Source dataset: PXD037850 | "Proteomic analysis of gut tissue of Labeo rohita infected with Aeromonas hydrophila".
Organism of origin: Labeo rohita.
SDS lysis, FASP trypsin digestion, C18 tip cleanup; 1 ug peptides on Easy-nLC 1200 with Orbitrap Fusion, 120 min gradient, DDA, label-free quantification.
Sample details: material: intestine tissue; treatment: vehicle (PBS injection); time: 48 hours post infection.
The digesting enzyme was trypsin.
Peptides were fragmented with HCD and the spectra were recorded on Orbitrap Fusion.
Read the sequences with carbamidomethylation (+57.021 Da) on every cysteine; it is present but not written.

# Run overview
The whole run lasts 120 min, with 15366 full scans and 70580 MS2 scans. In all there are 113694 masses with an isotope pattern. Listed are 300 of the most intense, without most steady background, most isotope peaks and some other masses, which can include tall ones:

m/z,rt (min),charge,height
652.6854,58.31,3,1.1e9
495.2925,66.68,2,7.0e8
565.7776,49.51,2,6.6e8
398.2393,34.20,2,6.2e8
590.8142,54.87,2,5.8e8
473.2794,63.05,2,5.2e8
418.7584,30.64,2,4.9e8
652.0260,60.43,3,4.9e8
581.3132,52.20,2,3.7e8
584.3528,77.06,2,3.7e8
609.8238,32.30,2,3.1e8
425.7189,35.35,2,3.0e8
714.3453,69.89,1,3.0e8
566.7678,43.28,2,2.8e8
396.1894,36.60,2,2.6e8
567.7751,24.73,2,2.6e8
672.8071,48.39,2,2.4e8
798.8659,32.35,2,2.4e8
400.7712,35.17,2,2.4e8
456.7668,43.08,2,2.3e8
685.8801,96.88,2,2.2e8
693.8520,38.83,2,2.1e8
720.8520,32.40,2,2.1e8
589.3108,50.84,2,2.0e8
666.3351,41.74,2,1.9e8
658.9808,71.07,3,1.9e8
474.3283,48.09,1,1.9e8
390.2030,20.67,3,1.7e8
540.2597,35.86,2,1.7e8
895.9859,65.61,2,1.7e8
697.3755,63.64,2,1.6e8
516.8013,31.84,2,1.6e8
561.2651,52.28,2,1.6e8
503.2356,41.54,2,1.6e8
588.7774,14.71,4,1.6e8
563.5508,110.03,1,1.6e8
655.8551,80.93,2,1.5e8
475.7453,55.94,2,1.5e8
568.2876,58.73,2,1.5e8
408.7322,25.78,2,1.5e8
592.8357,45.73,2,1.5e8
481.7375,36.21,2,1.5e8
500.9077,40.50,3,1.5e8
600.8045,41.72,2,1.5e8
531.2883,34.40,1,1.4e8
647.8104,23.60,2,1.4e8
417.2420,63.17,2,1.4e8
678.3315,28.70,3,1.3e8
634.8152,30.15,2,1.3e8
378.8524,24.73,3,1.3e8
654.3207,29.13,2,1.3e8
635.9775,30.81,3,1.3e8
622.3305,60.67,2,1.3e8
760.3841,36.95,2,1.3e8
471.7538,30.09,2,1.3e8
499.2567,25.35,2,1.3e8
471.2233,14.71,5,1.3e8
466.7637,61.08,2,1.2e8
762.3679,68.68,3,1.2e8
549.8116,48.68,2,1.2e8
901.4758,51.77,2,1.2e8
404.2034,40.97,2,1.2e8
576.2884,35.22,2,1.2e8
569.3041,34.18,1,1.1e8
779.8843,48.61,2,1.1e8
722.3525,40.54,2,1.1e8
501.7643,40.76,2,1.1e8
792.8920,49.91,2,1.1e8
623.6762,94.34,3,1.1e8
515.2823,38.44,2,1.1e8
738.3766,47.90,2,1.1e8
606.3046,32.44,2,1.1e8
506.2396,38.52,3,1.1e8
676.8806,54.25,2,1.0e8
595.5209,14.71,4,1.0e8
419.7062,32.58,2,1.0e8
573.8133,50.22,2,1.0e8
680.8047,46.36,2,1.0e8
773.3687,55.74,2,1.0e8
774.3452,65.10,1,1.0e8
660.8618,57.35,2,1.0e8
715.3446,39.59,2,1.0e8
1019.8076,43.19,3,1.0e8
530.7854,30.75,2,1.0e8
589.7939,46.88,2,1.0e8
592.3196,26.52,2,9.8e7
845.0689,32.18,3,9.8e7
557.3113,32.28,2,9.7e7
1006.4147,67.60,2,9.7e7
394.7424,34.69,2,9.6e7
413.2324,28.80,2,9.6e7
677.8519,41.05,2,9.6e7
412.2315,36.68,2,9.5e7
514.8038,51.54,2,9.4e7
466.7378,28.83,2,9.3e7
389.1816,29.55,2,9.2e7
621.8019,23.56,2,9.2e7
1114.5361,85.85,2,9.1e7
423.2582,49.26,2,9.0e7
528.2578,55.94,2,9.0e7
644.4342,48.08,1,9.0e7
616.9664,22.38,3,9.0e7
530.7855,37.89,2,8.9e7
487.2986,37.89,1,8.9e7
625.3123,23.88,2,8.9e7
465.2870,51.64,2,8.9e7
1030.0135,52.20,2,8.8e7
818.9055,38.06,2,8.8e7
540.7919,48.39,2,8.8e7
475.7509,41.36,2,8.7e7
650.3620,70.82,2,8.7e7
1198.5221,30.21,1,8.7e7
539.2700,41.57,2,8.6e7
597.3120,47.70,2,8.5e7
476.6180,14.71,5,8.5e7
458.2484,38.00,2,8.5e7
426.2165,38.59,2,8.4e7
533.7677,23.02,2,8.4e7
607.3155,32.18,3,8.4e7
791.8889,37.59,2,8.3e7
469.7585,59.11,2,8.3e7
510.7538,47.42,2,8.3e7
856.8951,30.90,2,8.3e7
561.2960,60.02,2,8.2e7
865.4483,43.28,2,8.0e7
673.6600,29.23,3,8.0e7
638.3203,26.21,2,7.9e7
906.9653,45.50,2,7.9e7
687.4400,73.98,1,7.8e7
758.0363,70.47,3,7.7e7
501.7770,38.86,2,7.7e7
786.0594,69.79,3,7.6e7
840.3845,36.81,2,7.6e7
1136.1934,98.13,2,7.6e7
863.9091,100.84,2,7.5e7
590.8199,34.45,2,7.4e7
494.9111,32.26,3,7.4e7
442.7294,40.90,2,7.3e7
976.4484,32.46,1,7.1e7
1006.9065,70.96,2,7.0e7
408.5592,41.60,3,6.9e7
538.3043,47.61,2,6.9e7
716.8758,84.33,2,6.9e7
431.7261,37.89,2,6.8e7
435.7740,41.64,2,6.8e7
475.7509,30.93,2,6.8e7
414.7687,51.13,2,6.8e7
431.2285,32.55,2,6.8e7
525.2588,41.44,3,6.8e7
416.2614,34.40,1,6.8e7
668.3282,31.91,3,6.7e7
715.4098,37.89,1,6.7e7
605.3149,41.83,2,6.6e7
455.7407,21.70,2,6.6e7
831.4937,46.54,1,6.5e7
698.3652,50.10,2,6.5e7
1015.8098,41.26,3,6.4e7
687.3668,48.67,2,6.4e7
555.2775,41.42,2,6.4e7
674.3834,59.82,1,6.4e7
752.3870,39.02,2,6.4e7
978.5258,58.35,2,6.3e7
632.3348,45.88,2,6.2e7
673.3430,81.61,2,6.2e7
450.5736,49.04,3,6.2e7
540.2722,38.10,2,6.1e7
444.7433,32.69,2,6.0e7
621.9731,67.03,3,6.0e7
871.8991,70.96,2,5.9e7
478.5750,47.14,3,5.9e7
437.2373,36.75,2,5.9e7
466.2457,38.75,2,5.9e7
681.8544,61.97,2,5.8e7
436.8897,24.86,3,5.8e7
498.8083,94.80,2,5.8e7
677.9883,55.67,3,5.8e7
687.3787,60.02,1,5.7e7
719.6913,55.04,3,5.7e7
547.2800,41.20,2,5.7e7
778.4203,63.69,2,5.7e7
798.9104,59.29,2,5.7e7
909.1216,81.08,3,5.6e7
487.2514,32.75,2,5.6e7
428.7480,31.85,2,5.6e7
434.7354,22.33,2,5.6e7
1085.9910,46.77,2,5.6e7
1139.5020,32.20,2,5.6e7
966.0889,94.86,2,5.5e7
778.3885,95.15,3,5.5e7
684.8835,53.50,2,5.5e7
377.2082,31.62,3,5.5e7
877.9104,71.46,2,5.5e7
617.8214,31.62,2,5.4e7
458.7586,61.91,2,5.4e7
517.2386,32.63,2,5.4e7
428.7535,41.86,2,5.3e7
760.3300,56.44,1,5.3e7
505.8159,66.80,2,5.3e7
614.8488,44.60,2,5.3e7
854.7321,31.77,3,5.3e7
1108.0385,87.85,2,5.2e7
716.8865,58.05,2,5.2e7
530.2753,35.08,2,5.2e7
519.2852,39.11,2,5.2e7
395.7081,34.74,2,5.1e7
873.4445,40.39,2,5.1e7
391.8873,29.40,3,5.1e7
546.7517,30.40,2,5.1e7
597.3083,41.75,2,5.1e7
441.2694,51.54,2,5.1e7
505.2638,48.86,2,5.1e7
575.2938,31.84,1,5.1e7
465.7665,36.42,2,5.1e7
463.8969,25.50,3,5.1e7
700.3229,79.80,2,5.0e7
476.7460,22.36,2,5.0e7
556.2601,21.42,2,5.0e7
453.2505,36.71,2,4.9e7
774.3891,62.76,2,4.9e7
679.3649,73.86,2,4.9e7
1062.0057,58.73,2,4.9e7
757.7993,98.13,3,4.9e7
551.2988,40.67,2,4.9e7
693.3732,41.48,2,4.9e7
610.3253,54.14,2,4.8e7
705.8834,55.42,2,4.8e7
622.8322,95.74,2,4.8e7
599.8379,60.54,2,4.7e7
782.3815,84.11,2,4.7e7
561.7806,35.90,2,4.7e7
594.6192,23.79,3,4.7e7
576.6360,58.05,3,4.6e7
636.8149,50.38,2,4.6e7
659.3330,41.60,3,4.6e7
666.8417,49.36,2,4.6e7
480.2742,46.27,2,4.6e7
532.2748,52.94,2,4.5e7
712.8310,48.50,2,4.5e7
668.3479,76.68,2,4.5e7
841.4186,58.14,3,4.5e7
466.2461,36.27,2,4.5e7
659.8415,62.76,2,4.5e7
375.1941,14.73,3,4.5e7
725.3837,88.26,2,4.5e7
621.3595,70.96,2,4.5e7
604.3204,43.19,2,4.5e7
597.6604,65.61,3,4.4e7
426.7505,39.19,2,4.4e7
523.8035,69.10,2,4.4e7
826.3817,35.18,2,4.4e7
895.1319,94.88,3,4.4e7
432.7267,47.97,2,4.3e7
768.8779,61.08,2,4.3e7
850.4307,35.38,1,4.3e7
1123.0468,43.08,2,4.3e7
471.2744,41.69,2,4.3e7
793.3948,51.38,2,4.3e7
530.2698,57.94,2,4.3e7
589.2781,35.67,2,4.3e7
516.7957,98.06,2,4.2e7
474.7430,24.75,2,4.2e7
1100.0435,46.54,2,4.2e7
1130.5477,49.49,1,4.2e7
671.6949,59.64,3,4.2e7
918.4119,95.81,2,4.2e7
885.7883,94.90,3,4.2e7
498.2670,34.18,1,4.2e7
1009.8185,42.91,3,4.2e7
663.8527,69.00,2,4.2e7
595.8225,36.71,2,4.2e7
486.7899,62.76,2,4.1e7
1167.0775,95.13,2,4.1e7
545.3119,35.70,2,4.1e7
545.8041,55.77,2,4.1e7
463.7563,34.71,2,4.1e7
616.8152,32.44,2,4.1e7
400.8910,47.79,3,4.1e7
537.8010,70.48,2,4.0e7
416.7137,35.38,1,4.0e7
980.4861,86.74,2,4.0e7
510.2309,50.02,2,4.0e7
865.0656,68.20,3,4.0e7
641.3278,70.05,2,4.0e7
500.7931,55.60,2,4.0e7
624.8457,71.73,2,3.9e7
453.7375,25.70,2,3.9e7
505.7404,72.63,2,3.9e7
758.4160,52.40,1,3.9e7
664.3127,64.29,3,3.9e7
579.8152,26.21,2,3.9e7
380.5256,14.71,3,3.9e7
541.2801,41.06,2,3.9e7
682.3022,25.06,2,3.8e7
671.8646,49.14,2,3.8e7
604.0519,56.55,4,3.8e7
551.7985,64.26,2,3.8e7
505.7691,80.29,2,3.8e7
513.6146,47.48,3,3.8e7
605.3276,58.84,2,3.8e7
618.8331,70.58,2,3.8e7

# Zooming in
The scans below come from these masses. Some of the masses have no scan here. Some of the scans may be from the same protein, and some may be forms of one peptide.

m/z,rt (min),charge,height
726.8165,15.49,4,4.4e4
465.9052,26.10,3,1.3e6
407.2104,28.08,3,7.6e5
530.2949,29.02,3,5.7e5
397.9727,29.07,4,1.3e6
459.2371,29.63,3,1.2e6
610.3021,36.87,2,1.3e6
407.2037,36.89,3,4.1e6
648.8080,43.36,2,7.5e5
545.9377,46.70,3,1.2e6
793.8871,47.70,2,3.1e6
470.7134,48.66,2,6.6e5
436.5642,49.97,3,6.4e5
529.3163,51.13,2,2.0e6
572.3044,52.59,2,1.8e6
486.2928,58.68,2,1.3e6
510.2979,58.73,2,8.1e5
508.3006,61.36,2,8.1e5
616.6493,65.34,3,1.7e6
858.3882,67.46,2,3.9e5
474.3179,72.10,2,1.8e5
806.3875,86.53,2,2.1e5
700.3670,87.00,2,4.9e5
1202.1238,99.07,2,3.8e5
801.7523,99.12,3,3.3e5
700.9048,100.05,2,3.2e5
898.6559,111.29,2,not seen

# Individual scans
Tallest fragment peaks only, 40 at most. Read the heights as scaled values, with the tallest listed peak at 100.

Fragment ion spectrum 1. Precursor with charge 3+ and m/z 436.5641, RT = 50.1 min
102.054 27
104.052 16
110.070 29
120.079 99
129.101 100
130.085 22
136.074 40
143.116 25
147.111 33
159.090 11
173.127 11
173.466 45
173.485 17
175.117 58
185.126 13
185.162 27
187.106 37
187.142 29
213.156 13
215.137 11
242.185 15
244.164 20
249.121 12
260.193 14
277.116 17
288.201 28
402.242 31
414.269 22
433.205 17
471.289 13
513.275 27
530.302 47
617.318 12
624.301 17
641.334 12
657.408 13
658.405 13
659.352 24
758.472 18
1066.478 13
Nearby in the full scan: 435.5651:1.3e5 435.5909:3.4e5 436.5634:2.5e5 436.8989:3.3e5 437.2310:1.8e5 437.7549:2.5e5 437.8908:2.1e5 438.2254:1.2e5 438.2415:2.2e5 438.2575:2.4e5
Top candidate: IKFEMEQNLR (prob. 95%)
From: Keratin, type I cytoskeletal 9 (KRT9, P35527, Homo sapiens) (or a close relative), a common contaminant
Peak identities: 175.12 is y1 | 288.20 is y2 | 402.24 is y3 | 530.30 is y4 | 659.35 is y5 | 1066.48 is y8 | 242.19 is b2 | 513.28 is y4-NH3 | 641.33 is y5-H2O | 102.05 is imm E | 104.05 is imm M | 120.08 is imm F

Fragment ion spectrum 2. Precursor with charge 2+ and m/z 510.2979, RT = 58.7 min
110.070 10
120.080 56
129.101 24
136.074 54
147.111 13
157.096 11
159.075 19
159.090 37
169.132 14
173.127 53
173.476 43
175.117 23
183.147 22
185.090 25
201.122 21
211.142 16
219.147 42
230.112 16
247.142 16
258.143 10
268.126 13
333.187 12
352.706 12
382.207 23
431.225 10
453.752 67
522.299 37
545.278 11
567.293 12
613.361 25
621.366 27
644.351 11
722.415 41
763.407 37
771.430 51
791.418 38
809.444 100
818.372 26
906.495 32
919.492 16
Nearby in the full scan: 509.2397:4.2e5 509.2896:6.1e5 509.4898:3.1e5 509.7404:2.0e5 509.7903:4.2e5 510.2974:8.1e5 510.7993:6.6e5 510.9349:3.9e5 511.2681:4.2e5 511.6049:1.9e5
Top candidate: LPSTVTVFR (prob. 99%)
From: a variant or close relative of Vascular cell adhesion protein 1 (H4Q32_009819, A0ABQ8MT92)
Peak identities: 175.12 is y1 | 522.30 is y4 | 621.37 is y5 | 722.42 is y6 | 809.44 is y7 | 906.50 is y8 | 453.75 is y8^2 | 211.14 is b2 | 352.71 is y6-H2O^2 | 183.15 is a2 | 120.08 is imm F

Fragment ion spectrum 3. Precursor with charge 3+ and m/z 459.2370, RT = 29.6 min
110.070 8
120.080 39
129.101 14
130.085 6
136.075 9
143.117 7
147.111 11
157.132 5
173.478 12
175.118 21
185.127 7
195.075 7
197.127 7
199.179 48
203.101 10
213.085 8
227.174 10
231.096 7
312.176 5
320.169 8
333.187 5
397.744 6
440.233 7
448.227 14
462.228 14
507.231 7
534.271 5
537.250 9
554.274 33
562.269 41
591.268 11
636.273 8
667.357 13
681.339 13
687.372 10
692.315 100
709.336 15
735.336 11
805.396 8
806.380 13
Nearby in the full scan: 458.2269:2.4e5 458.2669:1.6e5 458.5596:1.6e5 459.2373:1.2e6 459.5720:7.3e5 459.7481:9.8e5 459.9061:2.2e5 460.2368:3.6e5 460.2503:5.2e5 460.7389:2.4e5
Top candidate: RYQNFLNQHR (prob. 99%)
From: Ribonuclease-like 3 (H4Q32_023962, A0ABQ8LB04)
Peak identities: 175.12 is y1 | 312.18 is y2 | 440.23 is y3 | 554.27 is y4 | 667.36 is y5 | 320.17 is b2 | 448.23 is b3 | 562.27 is b4 | 709.34 is b5 | 537.25 is y4-NH3 | 692.32 is b5-NH3 | 805.40 is b6-NH3 | 534.27 is a4 | 681.34 is a5 | 110.07 is imm H | 120.08 is imm F | 136.08 is imm Y

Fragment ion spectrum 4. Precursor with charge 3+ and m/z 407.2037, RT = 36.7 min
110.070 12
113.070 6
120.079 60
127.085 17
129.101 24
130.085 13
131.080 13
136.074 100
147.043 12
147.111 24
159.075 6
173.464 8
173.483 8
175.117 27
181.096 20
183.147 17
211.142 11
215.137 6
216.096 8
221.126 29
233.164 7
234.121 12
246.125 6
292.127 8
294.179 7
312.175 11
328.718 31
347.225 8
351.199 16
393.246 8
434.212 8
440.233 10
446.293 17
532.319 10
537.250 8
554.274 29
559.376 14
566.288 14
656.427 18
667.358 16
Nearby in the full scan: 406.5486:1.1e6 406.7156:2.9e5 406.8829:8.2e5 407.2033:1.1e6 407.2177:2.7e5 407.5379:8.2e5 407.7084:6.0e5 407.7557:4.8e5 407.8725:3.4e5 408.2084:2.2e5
Compared with scan 3, this peptide measures about 156.10 Da lighter. Recurring here: scan 3's y1, y2, y3, y4 and y5. Moved by the same mass: that scan's b3 to 292.13 (b2 here).
Top candidate: YQNFLNQHR (prob. 99%)
From: Ribonuclease-like 3 (H4Q32_023962, A0ABQ8LB04)
Peak identities: 175.12 is y1 | 312.18 is y2 | 440.23 is y3 | 554.27 is y4 | 667.36 is y5 | 292.13 is b2 | 537.25 is y4-NH3 | 110.07 is imm H | 120.08 is imm F | 136.07 is imm Y

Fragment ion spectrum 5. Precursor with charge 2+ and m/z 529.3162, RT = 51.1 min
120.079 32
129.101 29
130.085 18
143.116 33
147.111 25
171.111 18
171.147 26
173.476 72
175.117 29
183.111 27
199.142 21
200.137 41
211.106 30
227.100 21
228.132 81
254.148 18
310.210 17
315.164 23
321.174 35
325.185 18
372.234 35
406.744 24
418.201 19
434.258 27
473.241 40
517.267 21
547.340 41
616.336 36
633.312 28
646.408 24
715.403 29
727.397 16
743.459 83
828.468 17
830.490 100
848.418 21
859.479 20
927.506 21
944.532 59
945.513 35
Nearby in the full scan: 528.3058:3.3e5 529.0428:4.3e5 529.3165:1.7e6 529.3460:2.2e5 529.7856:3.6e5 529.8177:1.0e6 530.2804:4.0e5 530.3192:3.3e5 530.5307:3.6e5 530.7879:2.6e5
Top candidate: INSPVLLSSK (prob. 99%)
From: Vascular cell adhesion protein 1 (H4Q32_009819, A0ABQ8MT92)
Peak identities: 147.11 is y1 | 321.17 is y3 | 434.26 is y4 | 547.34 is y5 | 646.41 is y6 | 743.46 is y7 | 372.23 is y7^2 | 830.49 is y8 | 944.53 is y9 | 228.13 is b2 | 315.16 is b3 | 129.10 is y1-H2O | 130.09 is y1-NH3 | 406.74 is y8-H2O^2 | 927.51 is y9-NH3 | 211.11 is b2-NH3 | 200.14 is a2 | 310.21 is int(PVL)

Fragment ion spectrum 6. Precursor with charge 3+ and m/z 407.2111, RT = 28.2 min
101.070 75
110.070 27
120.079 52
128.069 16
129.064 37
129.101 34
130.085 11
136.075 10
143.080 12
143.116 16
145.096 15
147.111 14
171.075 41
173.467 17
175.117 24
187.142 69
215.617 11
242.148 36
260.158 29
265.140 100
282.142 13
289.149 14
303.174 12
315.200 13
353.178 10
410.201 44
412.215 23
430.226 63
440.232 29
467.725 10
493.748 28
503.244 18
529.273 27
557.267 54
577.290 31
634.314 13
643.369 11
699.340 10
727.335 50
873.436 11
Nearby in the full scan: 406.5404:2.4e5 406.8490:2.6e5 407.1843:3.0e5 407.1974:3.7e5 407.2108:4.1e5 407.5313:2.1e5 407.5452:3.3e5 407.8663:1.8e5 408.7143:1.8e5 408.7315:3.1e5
Top candidate: TIADELHHQR (prob. 99%)
From: glutamine--fructose-6-phosphate transaminase (isomerizing) (ROHU_011980, A0A498LPI3)
Peak identities: 175.12 is y1 | 303.17 is y2 | 440.23 is y3 | 577.29 is y4 | 289.15 is y4^2 | 467.73 is y7^2 | 503.24 is y8^2 | 187.14 is a2 | 101.07 is imm Q | 110.07 is imm H

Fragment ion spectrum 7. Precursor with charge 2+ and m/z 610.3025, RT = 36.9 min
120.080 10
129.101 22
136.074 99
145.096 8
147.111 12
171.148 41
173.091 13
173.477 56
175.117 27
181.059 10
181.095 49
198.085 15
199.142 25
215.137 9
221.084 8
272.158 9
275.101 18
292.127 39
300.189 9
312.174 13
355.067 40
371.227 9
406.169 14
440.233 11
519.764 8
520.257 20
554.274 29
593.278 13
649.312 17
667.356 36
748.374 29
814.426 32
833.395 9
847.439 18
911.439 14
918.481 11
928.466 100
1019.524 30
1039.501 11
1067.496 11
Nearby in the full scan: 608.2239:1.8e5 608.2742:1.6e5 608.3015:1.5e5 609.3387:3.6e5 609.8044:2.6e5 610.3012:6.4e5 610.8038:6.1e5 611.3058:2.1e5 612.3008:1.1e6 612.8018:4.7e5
Same neutral mass as scan 4, in a different charge state and at about the same time. Recurring here: that scan's b2, y1, y2, y3, y4 and y5.
Top candidate: YQNFLNQHR (prob. 99%)
From: Ribonuclease-like 3 (H4Q32_023962, A0ABQ8LB04)
Peak identities: 175.12 is y1 | 312.17 is y2 | 440.23 is y3 | 554.27 is y4 | 667.36 is y5 | 814.43 is y6 | 928.47 is y7 | 292.13 is b2 | 406.17 is b3 | 911.44 is y7-NH3 | 1039.50 is y8-NH3 | 520.26 is y8-NH3^2 | 275.10 is b2-NH3 | 120.08 is imm F | 136.07 is imm Y

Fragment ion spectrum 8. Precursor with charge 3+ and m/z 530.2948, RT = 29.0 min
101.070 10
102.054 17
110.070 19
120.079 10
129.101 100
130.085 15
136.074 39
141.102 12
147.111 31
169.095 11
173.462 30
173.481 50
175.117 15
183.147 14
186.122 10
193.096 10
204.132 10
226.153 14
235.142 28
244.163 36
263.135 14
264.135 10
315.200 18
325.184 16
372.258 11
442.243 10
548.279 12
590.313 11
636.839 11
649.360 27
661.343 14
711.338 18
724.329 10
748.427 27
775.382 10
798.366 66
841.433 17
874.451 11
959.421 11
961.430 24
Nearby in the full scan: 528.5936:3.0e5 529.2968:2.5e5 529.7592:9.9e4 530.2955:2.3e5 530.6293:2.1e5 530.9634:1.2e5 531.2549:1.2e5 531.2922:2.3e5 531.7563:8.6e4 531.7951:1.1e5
Top candidate: TSKPLNAEVNYKPK (prob. 90%)
From: Vascular cell adhesion protein 1 (H4Q32_009819, A0ABQ8MT92)
Peak identities: 147.11 is y1 | 244.16 is y2 | 372.26 is y3 | 649.36 is y5 | 325.18 is y5^2 | 748.43 is y6 | 636.84 is y11^2 | 841.43 is b8 | 129.10 is y1-H2O | 130.09 is y1-NH3 | 226.15 is y2-H2O | 102.05 is imm E | 136.07 is imm Y

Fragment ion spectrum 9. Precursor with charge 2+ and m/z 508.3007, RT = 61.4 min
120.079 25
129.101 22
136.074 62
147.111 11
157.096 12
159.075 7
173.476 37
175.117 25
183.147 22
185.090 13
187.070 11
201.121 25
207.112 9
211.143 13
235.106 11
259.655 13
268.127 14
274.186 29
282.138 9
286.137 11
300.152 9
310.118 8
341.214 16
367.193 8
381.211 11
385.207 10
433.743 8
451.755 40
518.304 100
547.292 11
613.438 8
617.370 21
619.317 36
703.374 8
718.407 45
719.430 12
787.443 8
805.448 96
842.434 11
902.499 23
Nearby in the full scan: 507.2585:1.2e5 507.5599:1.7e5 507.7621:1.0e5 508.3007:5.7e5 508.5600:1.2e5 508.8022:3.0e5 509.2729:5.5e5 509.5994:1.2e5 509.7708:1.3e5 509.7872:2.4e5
Top candidate: LPSTVPVFR (prob. 99%)
From: a variant or close relative of Vascular cell adhesion protein 1 (H4Q32_009819, A0ABQ8MT92)
Peak identities: 175.12 is y1 | 518.30 is y4 | 259.66 is y4^2 | 617.37 is y5 | 805.45 is y7 | 902.50 is y8 | 451.76 is y8^2 | 211.14 is b2 | 787.44 is y7-H2O | 381.21 is b4-H2O | 183.15 is a2 | 157.10 is int(PS-CO) | 185.09 is int(PS) | 201.12 is int(TV) | 268.13 is int(PST-H2O) | 286.14 is int(PST) | 385.21 is int(PSTV) | 120.08 is imm F

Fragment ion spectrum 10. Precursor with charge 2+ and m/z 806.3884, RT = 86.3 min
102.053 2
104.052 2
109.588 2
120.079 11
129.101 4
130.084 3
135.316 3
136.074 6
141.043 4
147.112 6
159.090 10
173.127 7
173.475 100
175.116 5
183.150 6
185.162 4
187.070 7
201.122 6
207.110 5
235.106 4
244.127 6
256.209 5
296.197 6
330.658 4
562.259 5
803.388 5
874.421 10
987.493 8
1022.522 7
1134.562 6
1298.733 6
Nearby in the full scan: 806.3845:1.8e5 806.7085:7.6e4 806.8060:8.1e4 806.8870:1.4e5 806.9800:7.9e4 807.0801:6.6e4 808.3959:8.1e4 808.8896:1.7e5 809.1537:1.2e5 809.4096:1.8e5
Top candidate: SFDQFIAEEEGALR (prob. 90%)
From: GTPase IMAP family member 8 (H4Q32_005030, A0ABQ8MZS4)
Peak identities: 175.12 is y1 | 803.39 is y7 | 874.42 is y8 | 987.49 is y9 | 1134.56 is y10 | 235.11 is b2 | 207.11 is a2 | 102.05 is imm E | 120.08 is imm F

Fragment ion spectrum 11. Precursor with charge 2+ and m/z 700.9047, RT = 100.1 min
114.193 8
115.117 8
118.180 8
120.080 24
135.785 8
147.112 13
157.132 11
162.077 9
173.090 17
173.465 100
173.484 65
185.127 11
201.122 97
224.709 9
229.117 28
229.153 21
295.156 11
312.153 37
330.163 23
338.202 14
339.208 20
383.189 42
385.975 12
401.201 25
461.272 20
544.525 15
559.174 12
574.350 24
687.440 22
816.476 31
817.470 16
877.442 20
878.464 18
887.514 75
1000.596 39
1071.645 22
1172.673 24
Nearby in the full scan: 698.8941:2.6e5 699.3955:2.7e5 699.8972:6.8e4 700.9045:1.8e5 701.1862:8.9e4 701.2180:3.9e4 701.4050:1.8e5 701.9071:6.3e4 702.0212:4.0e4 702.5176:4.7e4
Top candidate: DITALAELIQSVK (prob. 99%)
From: Zinc-binding protein A33 (H4Q32_017568, A0ABQ8LX51)
Peak identities: 147.11 is y1 | 461.27 is y4 | 574.35 is y5 | 687.44 is y6 | 816.48 is y7 | 887.51 is y8 | 1000.60 is y9 | 1172.67 is y11 | 229.12 is b2 | 330.16 is b3 | 401.20 is b4 | 229.15 is y2-NH3 | 312.15 is b3-H2O | 383.19 is b4-H2O | 201.12 is a2 | 157.13 is int(AL-CO) | 173.09 is int(TA) | 185.13 is int(AL)

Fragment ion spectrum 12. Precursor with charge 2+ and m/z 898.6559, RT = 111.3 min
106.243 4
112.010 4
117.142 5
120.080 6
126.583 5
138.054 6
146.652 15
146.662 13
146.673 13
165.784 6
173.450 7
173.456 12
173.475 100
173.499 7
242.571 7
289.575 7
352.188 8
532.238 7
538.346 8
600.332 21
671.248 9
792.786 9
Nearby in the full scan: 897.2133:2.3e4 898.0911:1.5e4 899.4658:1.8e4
Top candidate: not identified

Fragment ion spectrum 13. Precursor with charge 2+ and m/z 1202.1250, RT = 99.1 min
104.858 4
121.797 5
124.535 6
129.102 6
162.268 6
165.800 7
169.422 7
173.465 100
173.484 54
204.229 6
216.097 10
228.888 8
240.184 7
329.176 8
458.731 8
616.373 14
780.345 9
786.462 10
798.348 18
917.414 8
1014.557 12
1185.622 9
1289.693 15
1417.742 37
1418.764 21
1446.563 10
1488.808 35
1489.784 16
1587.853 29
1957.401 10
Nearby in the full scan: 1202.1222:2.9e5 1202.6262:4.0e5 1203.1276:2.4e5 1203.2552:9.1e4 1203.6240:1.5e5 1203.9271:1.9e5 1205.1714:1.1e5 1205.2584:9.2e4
Top candidate: NTIEDGSVVAGAGAFEVAVADALVK (prob. 90%)
From: T-complex 1 subunit zeta (ROHU_019113, A0A498N9P4)
Peak identities: 616.37 is y6 | 786.46 is y8 | 1014.56 is y10 | 1289.69 is y13 | 1417.74 is y15 | 1488.81 is y16 | 1587.85 is y17 | 216.10 is b2 | 329.18 is b3 | 129.10 is y1-H2O | 798.35 is b8-H2O

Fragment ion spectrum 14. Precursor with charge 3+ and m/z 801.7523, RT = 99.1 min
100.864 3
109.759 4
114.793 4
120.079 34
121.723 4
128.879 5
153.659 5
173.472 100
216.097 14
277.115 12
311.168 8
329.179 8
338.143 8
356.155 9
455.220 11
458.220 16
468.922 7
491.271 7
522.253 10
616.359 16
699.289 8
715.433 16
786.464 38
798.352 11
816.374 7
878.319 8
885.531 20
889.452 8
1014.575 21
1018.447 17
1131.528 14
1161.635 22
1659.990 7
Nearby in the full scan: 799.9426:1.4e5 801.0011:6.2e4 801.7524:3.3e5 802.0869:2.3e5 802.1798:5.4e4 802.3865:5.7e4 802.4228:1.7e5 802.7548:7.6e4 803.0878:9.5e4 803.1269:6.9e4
Same neutral mass as scan 13, in a different charge state and at about the same time. Shared peaks include scan 13's b2, b3, y6, y8 and y10.
Top candidate: NTIEDGSVVAGAGAFEVAVADALVK (prob. 90%)
From: T-complex 1 subunit zeta (ROHU_019113, A0A498N9P4)
Peak identities: 616.36 is y6 | 715.43 is y7 | 786.46 is y8 | 885.53 is y9 | 1014.58 is y10 | 1161.64 is y11 | 216.10 is b2 | 329.18 is b3 | 458.22 is b4 | 816.37 is b8 | 311.17 is b3-H2O | 699.29 is b7-H2O | 798.35 is b8-H2O | 277.12 is int(FE) | 120.08 is imm F

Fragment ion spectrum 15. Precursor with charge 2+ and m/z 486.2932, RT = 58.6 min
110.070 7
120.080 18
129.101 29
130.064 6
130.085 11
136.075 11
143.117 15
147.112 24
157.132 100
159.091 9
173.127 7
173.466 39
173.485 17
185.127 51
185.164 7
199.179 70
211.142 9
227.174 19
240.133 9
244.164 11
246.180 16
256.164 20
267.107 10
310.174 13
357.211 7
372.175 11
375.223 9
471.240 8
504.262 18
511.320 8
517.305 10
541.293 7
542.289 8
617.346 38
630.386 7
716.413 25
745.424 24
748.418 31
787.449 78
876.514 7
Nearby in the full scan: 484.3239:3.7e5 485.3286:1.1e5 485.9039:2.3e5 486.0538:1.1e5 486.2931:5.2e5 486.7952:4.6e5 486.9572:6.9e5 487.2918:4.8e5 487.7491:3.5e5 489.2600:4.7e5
Top candidate: ALAVLEEVK (prob. 99%)
From: T-complex 1 subunit zeta (ROHU_019113, A0A498N9P4)
Peak identities: 147.11 is y1 | 246.18 is y2 | 375.22 is y3 | 504.26 is y4 | 617.35 is y5 | 716.41 is y6 | 787.45 is y7 | 185.13 is b2 | 256.16 is b3 | 129.10 is y1-H2O | 130.09 is y1-NH3 | 357.21 is y3-H2O | 157.13 is a2 | 372.18 is int(LEE) | 471.24 is int(VLEE)

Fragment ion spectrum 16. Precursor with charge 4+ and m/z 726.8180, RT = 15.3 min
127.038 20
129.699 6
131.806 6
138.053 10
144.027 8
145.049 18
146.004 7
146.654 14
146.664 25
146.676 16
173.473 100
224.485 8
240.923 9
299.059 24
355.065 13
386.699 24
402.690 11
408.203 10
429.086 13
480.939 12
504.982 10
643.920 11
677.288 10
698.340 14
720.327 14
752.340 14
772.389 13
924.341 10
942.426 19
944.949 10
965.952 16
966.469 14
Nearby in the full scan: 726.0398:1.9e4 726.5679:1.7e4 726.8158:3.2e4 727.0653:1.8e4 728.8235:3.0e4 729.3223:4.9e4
Top candidate: no confident match

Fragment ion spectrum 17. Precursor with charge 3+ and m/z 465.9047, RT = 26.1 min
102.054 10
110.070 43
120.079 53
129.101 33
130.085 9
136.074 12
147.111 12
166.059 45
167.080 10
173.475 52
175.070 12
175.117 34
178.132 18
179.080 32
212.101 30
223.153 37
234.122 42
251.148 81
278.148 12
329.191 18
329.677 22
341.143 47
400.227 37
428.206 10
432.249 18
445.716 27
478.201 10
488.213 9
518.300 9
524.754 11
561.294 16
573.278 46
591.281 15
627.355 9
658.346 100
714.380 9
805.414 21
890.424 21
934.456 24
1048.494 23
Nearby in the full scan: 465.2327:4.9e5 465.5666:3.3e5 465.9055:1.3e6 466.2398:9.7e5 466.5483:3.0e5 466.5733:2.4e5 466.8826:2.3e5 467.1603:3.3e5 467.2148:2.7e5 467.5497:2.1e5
Top candidate: LHPNEFPEKER (prob. 99%)
From: NADH dehydrogenase [ubiquinone] 1 subunit C2 (ROHU_005899, A0A498MXI2)
Peak identities: 175.12 is y1 | 432.25 is y3 | 561.29 is y4 | 658.35 is y5 | 329.68 is y5^2 | 805.41 is y6 | 934.46 is y7 | 1048.49 is y8 | 524.75 is y8^2 | 573.28 is y9^2 | 428.21 is y10^3 | 251.15 is b2 | 591.28 is b5 | 223.15 is a2 | 212.10 is int(PN) | 341.14 is int(PNE) | 478.20 is int(HPNE) | 488.21 is int(PNEF) | 102.05 is imm E | 110.07 is imm H | 120.08 is imm F

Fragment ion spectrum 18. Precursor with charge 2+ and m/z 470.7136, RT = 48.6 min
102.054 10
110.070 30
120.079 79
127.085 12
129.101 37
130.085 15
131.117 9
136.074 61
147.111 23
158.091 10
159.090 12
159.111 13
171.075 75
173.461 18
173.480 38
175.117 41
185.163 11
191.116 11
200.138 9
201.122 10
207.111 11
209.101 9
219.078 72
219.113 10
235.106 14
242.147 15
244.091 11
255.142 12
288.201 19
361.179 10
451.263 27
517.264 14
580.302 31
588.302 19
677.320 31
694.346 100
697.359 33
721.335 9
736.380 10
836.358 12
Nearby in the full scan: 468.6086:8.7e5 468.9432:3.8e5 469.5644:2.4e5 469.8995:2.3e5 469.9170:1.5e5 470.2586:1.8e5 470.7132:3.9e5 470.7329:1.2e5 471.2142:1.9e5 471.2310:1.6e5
Top candidate: DMNEYIR (prob. 99%)
From: NADH dehydrogenase [ubiquinone] 1 subunit C2 (ROHU_005899, A0A498MXI2)
Peak identities: 175.12 is y1 | 288.20 is y2 | 451.26 is y3 | 580.30 is y4 | 694.35 is y5 | 158.09 is y1-NH3 | 677.32 is y5-NH3 | 219.08 is a2 | 102.05 is imm E | 136.07 is imm Y

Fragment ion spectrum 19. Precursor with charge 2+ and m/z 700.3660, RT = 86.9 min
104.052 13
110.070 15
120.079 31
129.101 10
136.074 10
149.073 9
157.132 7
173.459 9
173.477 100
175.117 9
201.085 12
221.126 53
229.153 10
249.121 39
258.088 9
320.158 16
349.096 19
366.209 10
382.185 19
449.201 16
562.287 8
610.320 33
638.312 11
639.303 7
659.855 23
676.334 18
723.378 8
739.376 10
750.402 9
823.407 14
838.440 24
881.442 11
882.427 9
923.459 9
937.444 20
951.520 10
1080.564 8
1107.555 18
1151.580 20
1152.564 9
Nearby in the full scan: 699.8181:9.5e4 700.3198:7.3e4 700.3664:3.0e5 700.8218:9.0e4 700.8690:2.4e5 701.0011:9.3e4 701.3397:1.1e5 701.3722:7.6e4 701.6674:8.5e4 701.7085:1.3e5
Top candidate: TFAEIVEPFHPI (prob. 99%)
From: NADH dehydrogenase [ubiquinone] 1 subunit C2 (ROHU_005899, A0A498MXI2)
Peak identities: 229.15 is y2 | 366.21 is y3 | 739.38 is y6 | 838.44 is y7 | 951.52 is y8 | 1080.56 is y9 | 249.12 is b2 | 320.16 is b3 | 449.20 is b4 | 562.29 is b5 | 221.13 is a2 | 382.19 is int(PFH) | 110.07 is imm H | 120.08 is imm F

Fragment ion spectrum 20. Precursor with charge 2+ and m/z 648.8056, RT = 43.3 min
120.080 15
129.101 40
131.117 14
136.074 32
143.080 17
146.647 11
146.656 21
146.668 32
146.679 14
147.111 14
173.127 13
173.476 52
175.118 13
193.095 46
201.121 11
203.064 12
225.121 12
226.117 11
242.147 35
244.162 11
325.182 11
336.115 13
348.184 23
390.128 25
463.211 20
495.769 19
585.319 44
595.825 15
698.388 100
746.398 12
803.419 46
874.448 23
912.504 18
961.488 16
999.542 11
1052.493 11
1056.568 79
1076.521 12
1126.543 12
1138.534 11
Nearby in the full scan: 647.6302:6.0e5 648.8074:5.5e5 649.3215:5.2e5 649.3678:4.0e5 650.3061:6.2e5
Top candidate: GYDSAGVAIDGSGK (prob. 99%)
From: glutamine--fructose-6-phosphate transaminase (isomerizing) (ROHU_011980, A0A498LPI3)
Peak identities: 147.11 is y1 | 348.18 is y4 | 463.21 is y5 | 746.40 is y8 | 803.42 is y9 | 874.45 is y10 | 961.49 is y11 | 1076.52 is y12 | 336.12 is b3 | 129.10 is y1-H2O | 193.10 is a2 | 136.07 is imm Y

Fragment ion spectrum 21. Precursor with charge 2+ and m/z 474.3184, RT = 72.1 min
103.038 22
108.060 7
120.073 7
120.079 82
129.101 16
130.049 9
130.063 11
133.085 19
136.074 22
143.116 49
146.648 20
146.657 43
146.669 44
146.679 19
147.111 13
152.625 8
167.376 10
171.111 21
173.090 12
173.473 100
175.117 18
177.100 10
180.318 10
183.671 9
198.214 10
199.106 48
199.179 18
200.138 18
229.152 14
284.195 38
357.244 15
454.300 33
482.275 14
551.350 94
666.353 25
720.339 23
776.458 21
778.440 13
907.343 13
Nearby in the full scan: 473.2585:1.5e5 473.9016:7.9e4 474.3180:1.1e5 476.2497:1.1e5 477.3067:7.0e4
Top candidate: GLLLPPPLK (prob. 99%)
From: Eukaryotic translation initiation factor 5B (ROHU_036135, A0A498N8A7)
Peak identities: 147.11 is y1 | 357.24 is y3 | 454.30 is y4 | 551.35 is y5 | 171.11 is b2 | 284.20 is b3 | 129.10 is y1-H2O | 143.12 is a2

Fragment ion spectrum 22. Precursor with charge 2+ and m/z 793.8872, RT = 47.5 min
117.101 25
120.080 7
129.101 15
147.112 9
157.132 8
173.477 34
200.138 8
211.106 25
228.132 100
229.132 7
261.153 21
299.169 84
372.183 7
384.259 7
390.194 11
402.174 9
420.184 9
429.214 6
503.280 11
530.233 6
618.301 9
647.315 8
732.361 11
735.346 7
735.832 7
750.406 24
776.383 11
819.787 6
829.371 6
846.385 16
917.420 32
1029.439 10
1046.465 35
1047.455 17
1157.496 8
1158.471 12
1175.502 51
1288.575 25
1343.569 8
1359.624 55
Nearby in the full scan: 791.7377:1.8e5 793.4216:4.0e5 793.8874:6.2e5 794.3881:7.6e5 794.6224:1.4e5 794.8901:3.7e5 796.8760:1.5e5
Top candidate: VQALEEANNDLENK (prob. 99%)
From: Keratin, type I cytoskeletal 9 (KRT9, P35527, Homo sapiens) (or a close relative), a common contaminant
Peak identities: 147.11 is y1 | 261.15 is y2 | 390.19 is y3 | 503.28 is y4 | 618.30 is y5 | 846.39 is y7 | 917.42 is y8 | 1046.47 is y9 | 1175.50 is y10 | 1288.58 is y11 | 1359.62 is y12 | 228.13 is b2 | 299.17 is b3 | 129.10 is y1-H2O | 372.18 is y3-H2O | 829.37 is y7-NH3 | 1029.44 is y9-NH3 | 1157.50 is y10-H2O | 1158.47 is y10-NH3 | 735.35 is y13-H2O^2 | 735.83 is y13-NH3^2 | 211.11 is b2-NH3 | 200.14 is a2

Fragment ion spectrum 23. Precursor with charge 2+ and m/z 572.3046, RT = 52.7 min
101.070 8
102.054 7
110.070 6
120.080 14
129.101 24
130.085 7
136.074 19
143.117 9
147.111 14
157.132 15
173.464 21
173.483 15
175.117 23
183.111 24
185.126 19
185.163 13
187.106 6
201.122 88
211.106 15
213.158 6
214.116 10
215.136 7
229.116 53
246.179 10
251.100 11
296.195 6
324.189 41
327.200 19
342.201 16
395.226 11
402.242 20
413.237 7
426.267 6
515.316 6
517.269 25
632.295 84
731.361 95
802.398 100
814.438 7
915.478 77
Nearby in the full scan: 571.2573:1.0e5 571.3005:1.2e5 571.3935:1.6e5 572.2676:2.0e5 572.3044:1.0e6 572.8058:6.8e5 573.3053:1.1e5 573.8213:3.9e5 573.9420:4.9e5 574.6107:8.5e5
Top candidate: EVLAVDDNIR (prob. 99%)
From: glutamine--fructose-6-phosphate transaminase (isomerizing) (ROHU_011980, A0A498LPI3)
Peak identities: 175.12 is y1 | 402.24 is y3 | 517.27 is y4 | 632.30 is y5 | 731.36 is y6 | 802.40 is y7 | 915.48 is y8 | 229.12 is b2 | 342.20 is b3 | 413.24 is b4 | 211.11 is b2-H2O | 324.19 is b3-H2O | 395.23 is b4-H2O | 102.05 is a1 | 201.12 is a2 | 157.13 is int(LA-CO) | 185.13 is int(LA) | 185.16 is int(VL-CO) | 213.16 is int(VL)

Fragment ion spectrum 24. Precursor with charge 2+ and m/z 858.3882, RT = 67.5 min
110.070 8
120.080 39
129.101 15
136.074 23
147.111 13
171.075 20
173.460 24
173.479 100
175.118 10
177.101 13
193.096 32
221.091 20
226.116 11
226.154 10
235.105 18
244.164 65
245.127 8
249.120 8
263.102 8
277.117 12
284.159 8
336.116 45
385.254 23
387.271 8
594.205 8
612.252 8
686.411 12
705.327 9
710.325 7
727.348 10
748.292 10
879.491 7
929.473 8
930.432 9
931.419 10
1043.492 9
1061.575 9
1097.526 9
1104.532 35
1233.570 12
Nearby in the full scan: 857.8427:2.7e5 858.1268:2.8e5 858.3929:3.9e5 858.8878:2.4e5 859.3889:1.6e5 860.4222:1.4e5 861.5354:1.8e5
Top candidate: GYDFESDTDTEVIPK (prob. 99%)
From: glutamine--fructose-6-phosphate transaminase (isomerizing) (ROHU_011980, A0A498LPI3)
Peak identities: 147.11 is y1 | 244.16 is y2 | 1104.53 is y10 | 1233.57 is y11 | 221.09 is b2 | 336.12 is b3 | 129.10 is y1-H2O | 226.15 is y2-H2O | 193.10 is a2 | 235.11 is int(DF-CO) | 249.12 is int(FE-CO) | 263.10 is int(DF) | 277.12 is int(FE) | 120.08 is imm F | 136.07 is imm Y

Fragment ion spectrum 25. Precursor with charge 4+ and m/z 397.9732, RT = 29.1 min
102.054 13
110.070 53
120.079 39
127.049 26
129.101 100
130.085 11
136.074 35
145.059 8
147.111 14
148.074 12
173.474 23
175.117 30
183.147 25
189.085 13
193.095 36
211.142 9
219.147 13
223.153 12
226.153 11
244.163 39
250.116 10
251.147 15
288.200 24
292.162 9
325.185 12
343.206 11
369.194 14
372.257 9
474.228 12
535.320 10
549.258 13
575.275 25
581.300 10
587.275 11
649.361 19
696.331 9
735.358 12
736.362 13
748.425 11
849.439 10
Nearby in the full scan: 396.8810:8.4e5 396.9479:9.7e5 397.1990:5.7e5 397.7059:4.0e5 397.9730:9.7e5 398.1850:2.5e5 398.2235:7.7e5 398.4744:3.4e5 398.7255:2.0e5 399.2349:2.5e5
Same neutral mass as scan 8, at another charge and at about the same time. The peaks in common include scan 8's y1, y2, y3, y5, y5^2 and y6.
Top candidate: TSKPLNAEVNYKPK (prob. 99%)
From: Vascular cell adhesion protein 1 (H4Q32_009819, A0ABQ8MT92)
Peak identities: 147.11 is y1 | 244.16 is y2 | 372.26 is y3 | 535.32 is y4 | 649.36 is y5 | 325.19 is y5^2 | 748.43 is y6 | 189.09 is b2 | 129.10 is y1-H2O | 130.09 is y1-NH3 | 226.15 is y2-H2O | 102.05 is imm E | 136.07 is imm Y

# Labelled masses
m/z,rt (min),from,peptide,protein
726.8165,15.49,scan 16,not assigned,-
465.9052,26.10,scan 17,LHPNEFPEKER,NADH dehydrogenase [ubiquinone] 1 subunit C2 (A0A498MXI2)
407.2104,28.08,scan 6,TIADELHHQR,glutamine--fructose-6-phosphate transaminase (isomerizing) (A0A498LPI3)
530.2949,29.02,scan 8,TSKPLNAEVNYKPK,Vascular cell adhesion protein 1 (A0ABQ8MT92)
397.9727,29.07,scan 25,TSKPLNAEVNYKPK,Vascular cell adhesion protein 1 (A0ABQ8MT92)
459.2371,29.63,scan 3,RYQNFLNQHR,Ribonuclease-like 3 (A0ABQ8LB04)
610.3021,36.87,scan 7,YQNFLNQHR,Ribonuclease-like 3 (A0ABQ8LB04)
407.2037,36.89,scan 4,YQNFLNQHR,Ribonuclease-like 3 (A0ABQ8LB04)
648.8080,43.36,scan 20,GYDSAGVAIDGSGK,glutamine--fructose-6-phosphate transaminase (isomerizing) (A0A498LPI3)
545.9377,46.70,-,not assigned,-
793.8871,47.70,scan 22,VQALEEANNDLENK,"KRT9 of Homo sapiens (or a close relative), a contaminant"
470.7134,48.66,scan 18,DMNEYIR,NADH dehydrogenase [ubiquinone] 1 subunit C2 (A0A498MXI2)
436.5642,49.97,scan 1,IKFEMEQNLR,"KRT9 of Homo sapiens (or a close relative), a contaminant"
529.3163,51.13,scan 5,INSPVLLSSK,Vascular cell adhesion protein 1 (A0ABQ8MT92)
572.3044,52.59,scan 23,EVLAVDDNIR,glutamine--fructose-6-phosphate transaminase (isomerizing) (A0A498LPI3)
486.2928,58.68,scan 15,ALAVLEEVK,T-complex 1 subunit zeta (A0A498N9P4)
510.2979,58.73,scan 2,LPSTVTVFR,a variant or close relative of Vascular cell adhesion protein 1 (A0ABQ8MT92)
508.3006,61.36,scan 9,LPSTVPVFR,a variant or close relative of Vascular cell adhesion protein 1 (A0ABQ8MT92)
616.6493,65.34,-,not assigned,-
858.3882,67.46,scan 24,GYDFESDTDTEVIPK,glutamine--fructose-6-phosphate transaminase (isomerizing) (A0A498LPI3)
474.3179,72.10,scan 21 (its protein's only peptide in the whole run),GLLLPPPLK,Eukaryotic translation initiation factor 5B (A0A498N8A7) (rests on one peptide)
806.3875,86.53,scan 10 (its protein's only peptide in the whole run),SFDQFIAEEEGALR,GTPase IMAP family member 8 (A0ABQ8MZS4) (rests on one peptide)
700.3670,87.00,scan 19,TFAEIVEPFHPI,NADH dehydrogenase [ubiquinone] 1 subunit C2 (A0A498MXI2)
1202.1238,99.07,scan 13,NTIEDGSVVAGAGAFEVAVADALVK,T-complex 1 subunit zeta (A0A498N9P4)
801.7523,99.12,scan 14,NTIEDGSVVAGAGAFEVAVADALVK,T-complex 1 subunit zeta (A0A498N9P4)
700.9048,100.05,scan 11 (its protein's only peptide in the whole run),DITALAELIQSVK,Zinc-binding protein A33 (A0ABQ8LX51) (rests on one peptide)
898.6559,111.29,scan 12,not assigned,-

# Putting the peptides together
- Scans 1 and 22: 2 peptides of Keratin, type I cytoskeletal 9 (KRT9, P35527, Homo sapiens), a common contaminant. These scans cover residues 171-184 and 241-250 of its 623 residues.
- Scans 2, 5, 8, 9 and 25: 4 peptides of Vascular cell adhesion protein 1 (H4Q32_009819, A0ABQ8MT92) or of its close relatives.
- Scans 3, 4 and 7: 2 peptides of Ribonuclease-like 3 (H4Q32_023962, A0ABQ8LB04). These scans cover residues 28-37 of its 109 residues.
- Scans 6, 20, 23 and 24: 4 peptides of glutamine--fructose-6-phosphate transaminase (isomerizing) (ROHU_011980, A0A498LPI3). These scans cover residues 27-40, 129-143 and 512-531 of its 674 residues.
- Scans 13, 14 and 15: 2 peptides of T-complex 1 subunit zeta (ROHU_019113, A0A498N9P4). These scans cover residues 130-138 and 400-424 of its 508 residues.
- Scans 17, 18 and 19: 3 peptides of NADH dehydrogenase [ubiquinone] 1 subunit C2 (ROHU_005899, A0A498MXI2). These scans cover residues 79-96 and 98-109 of its 110 residues.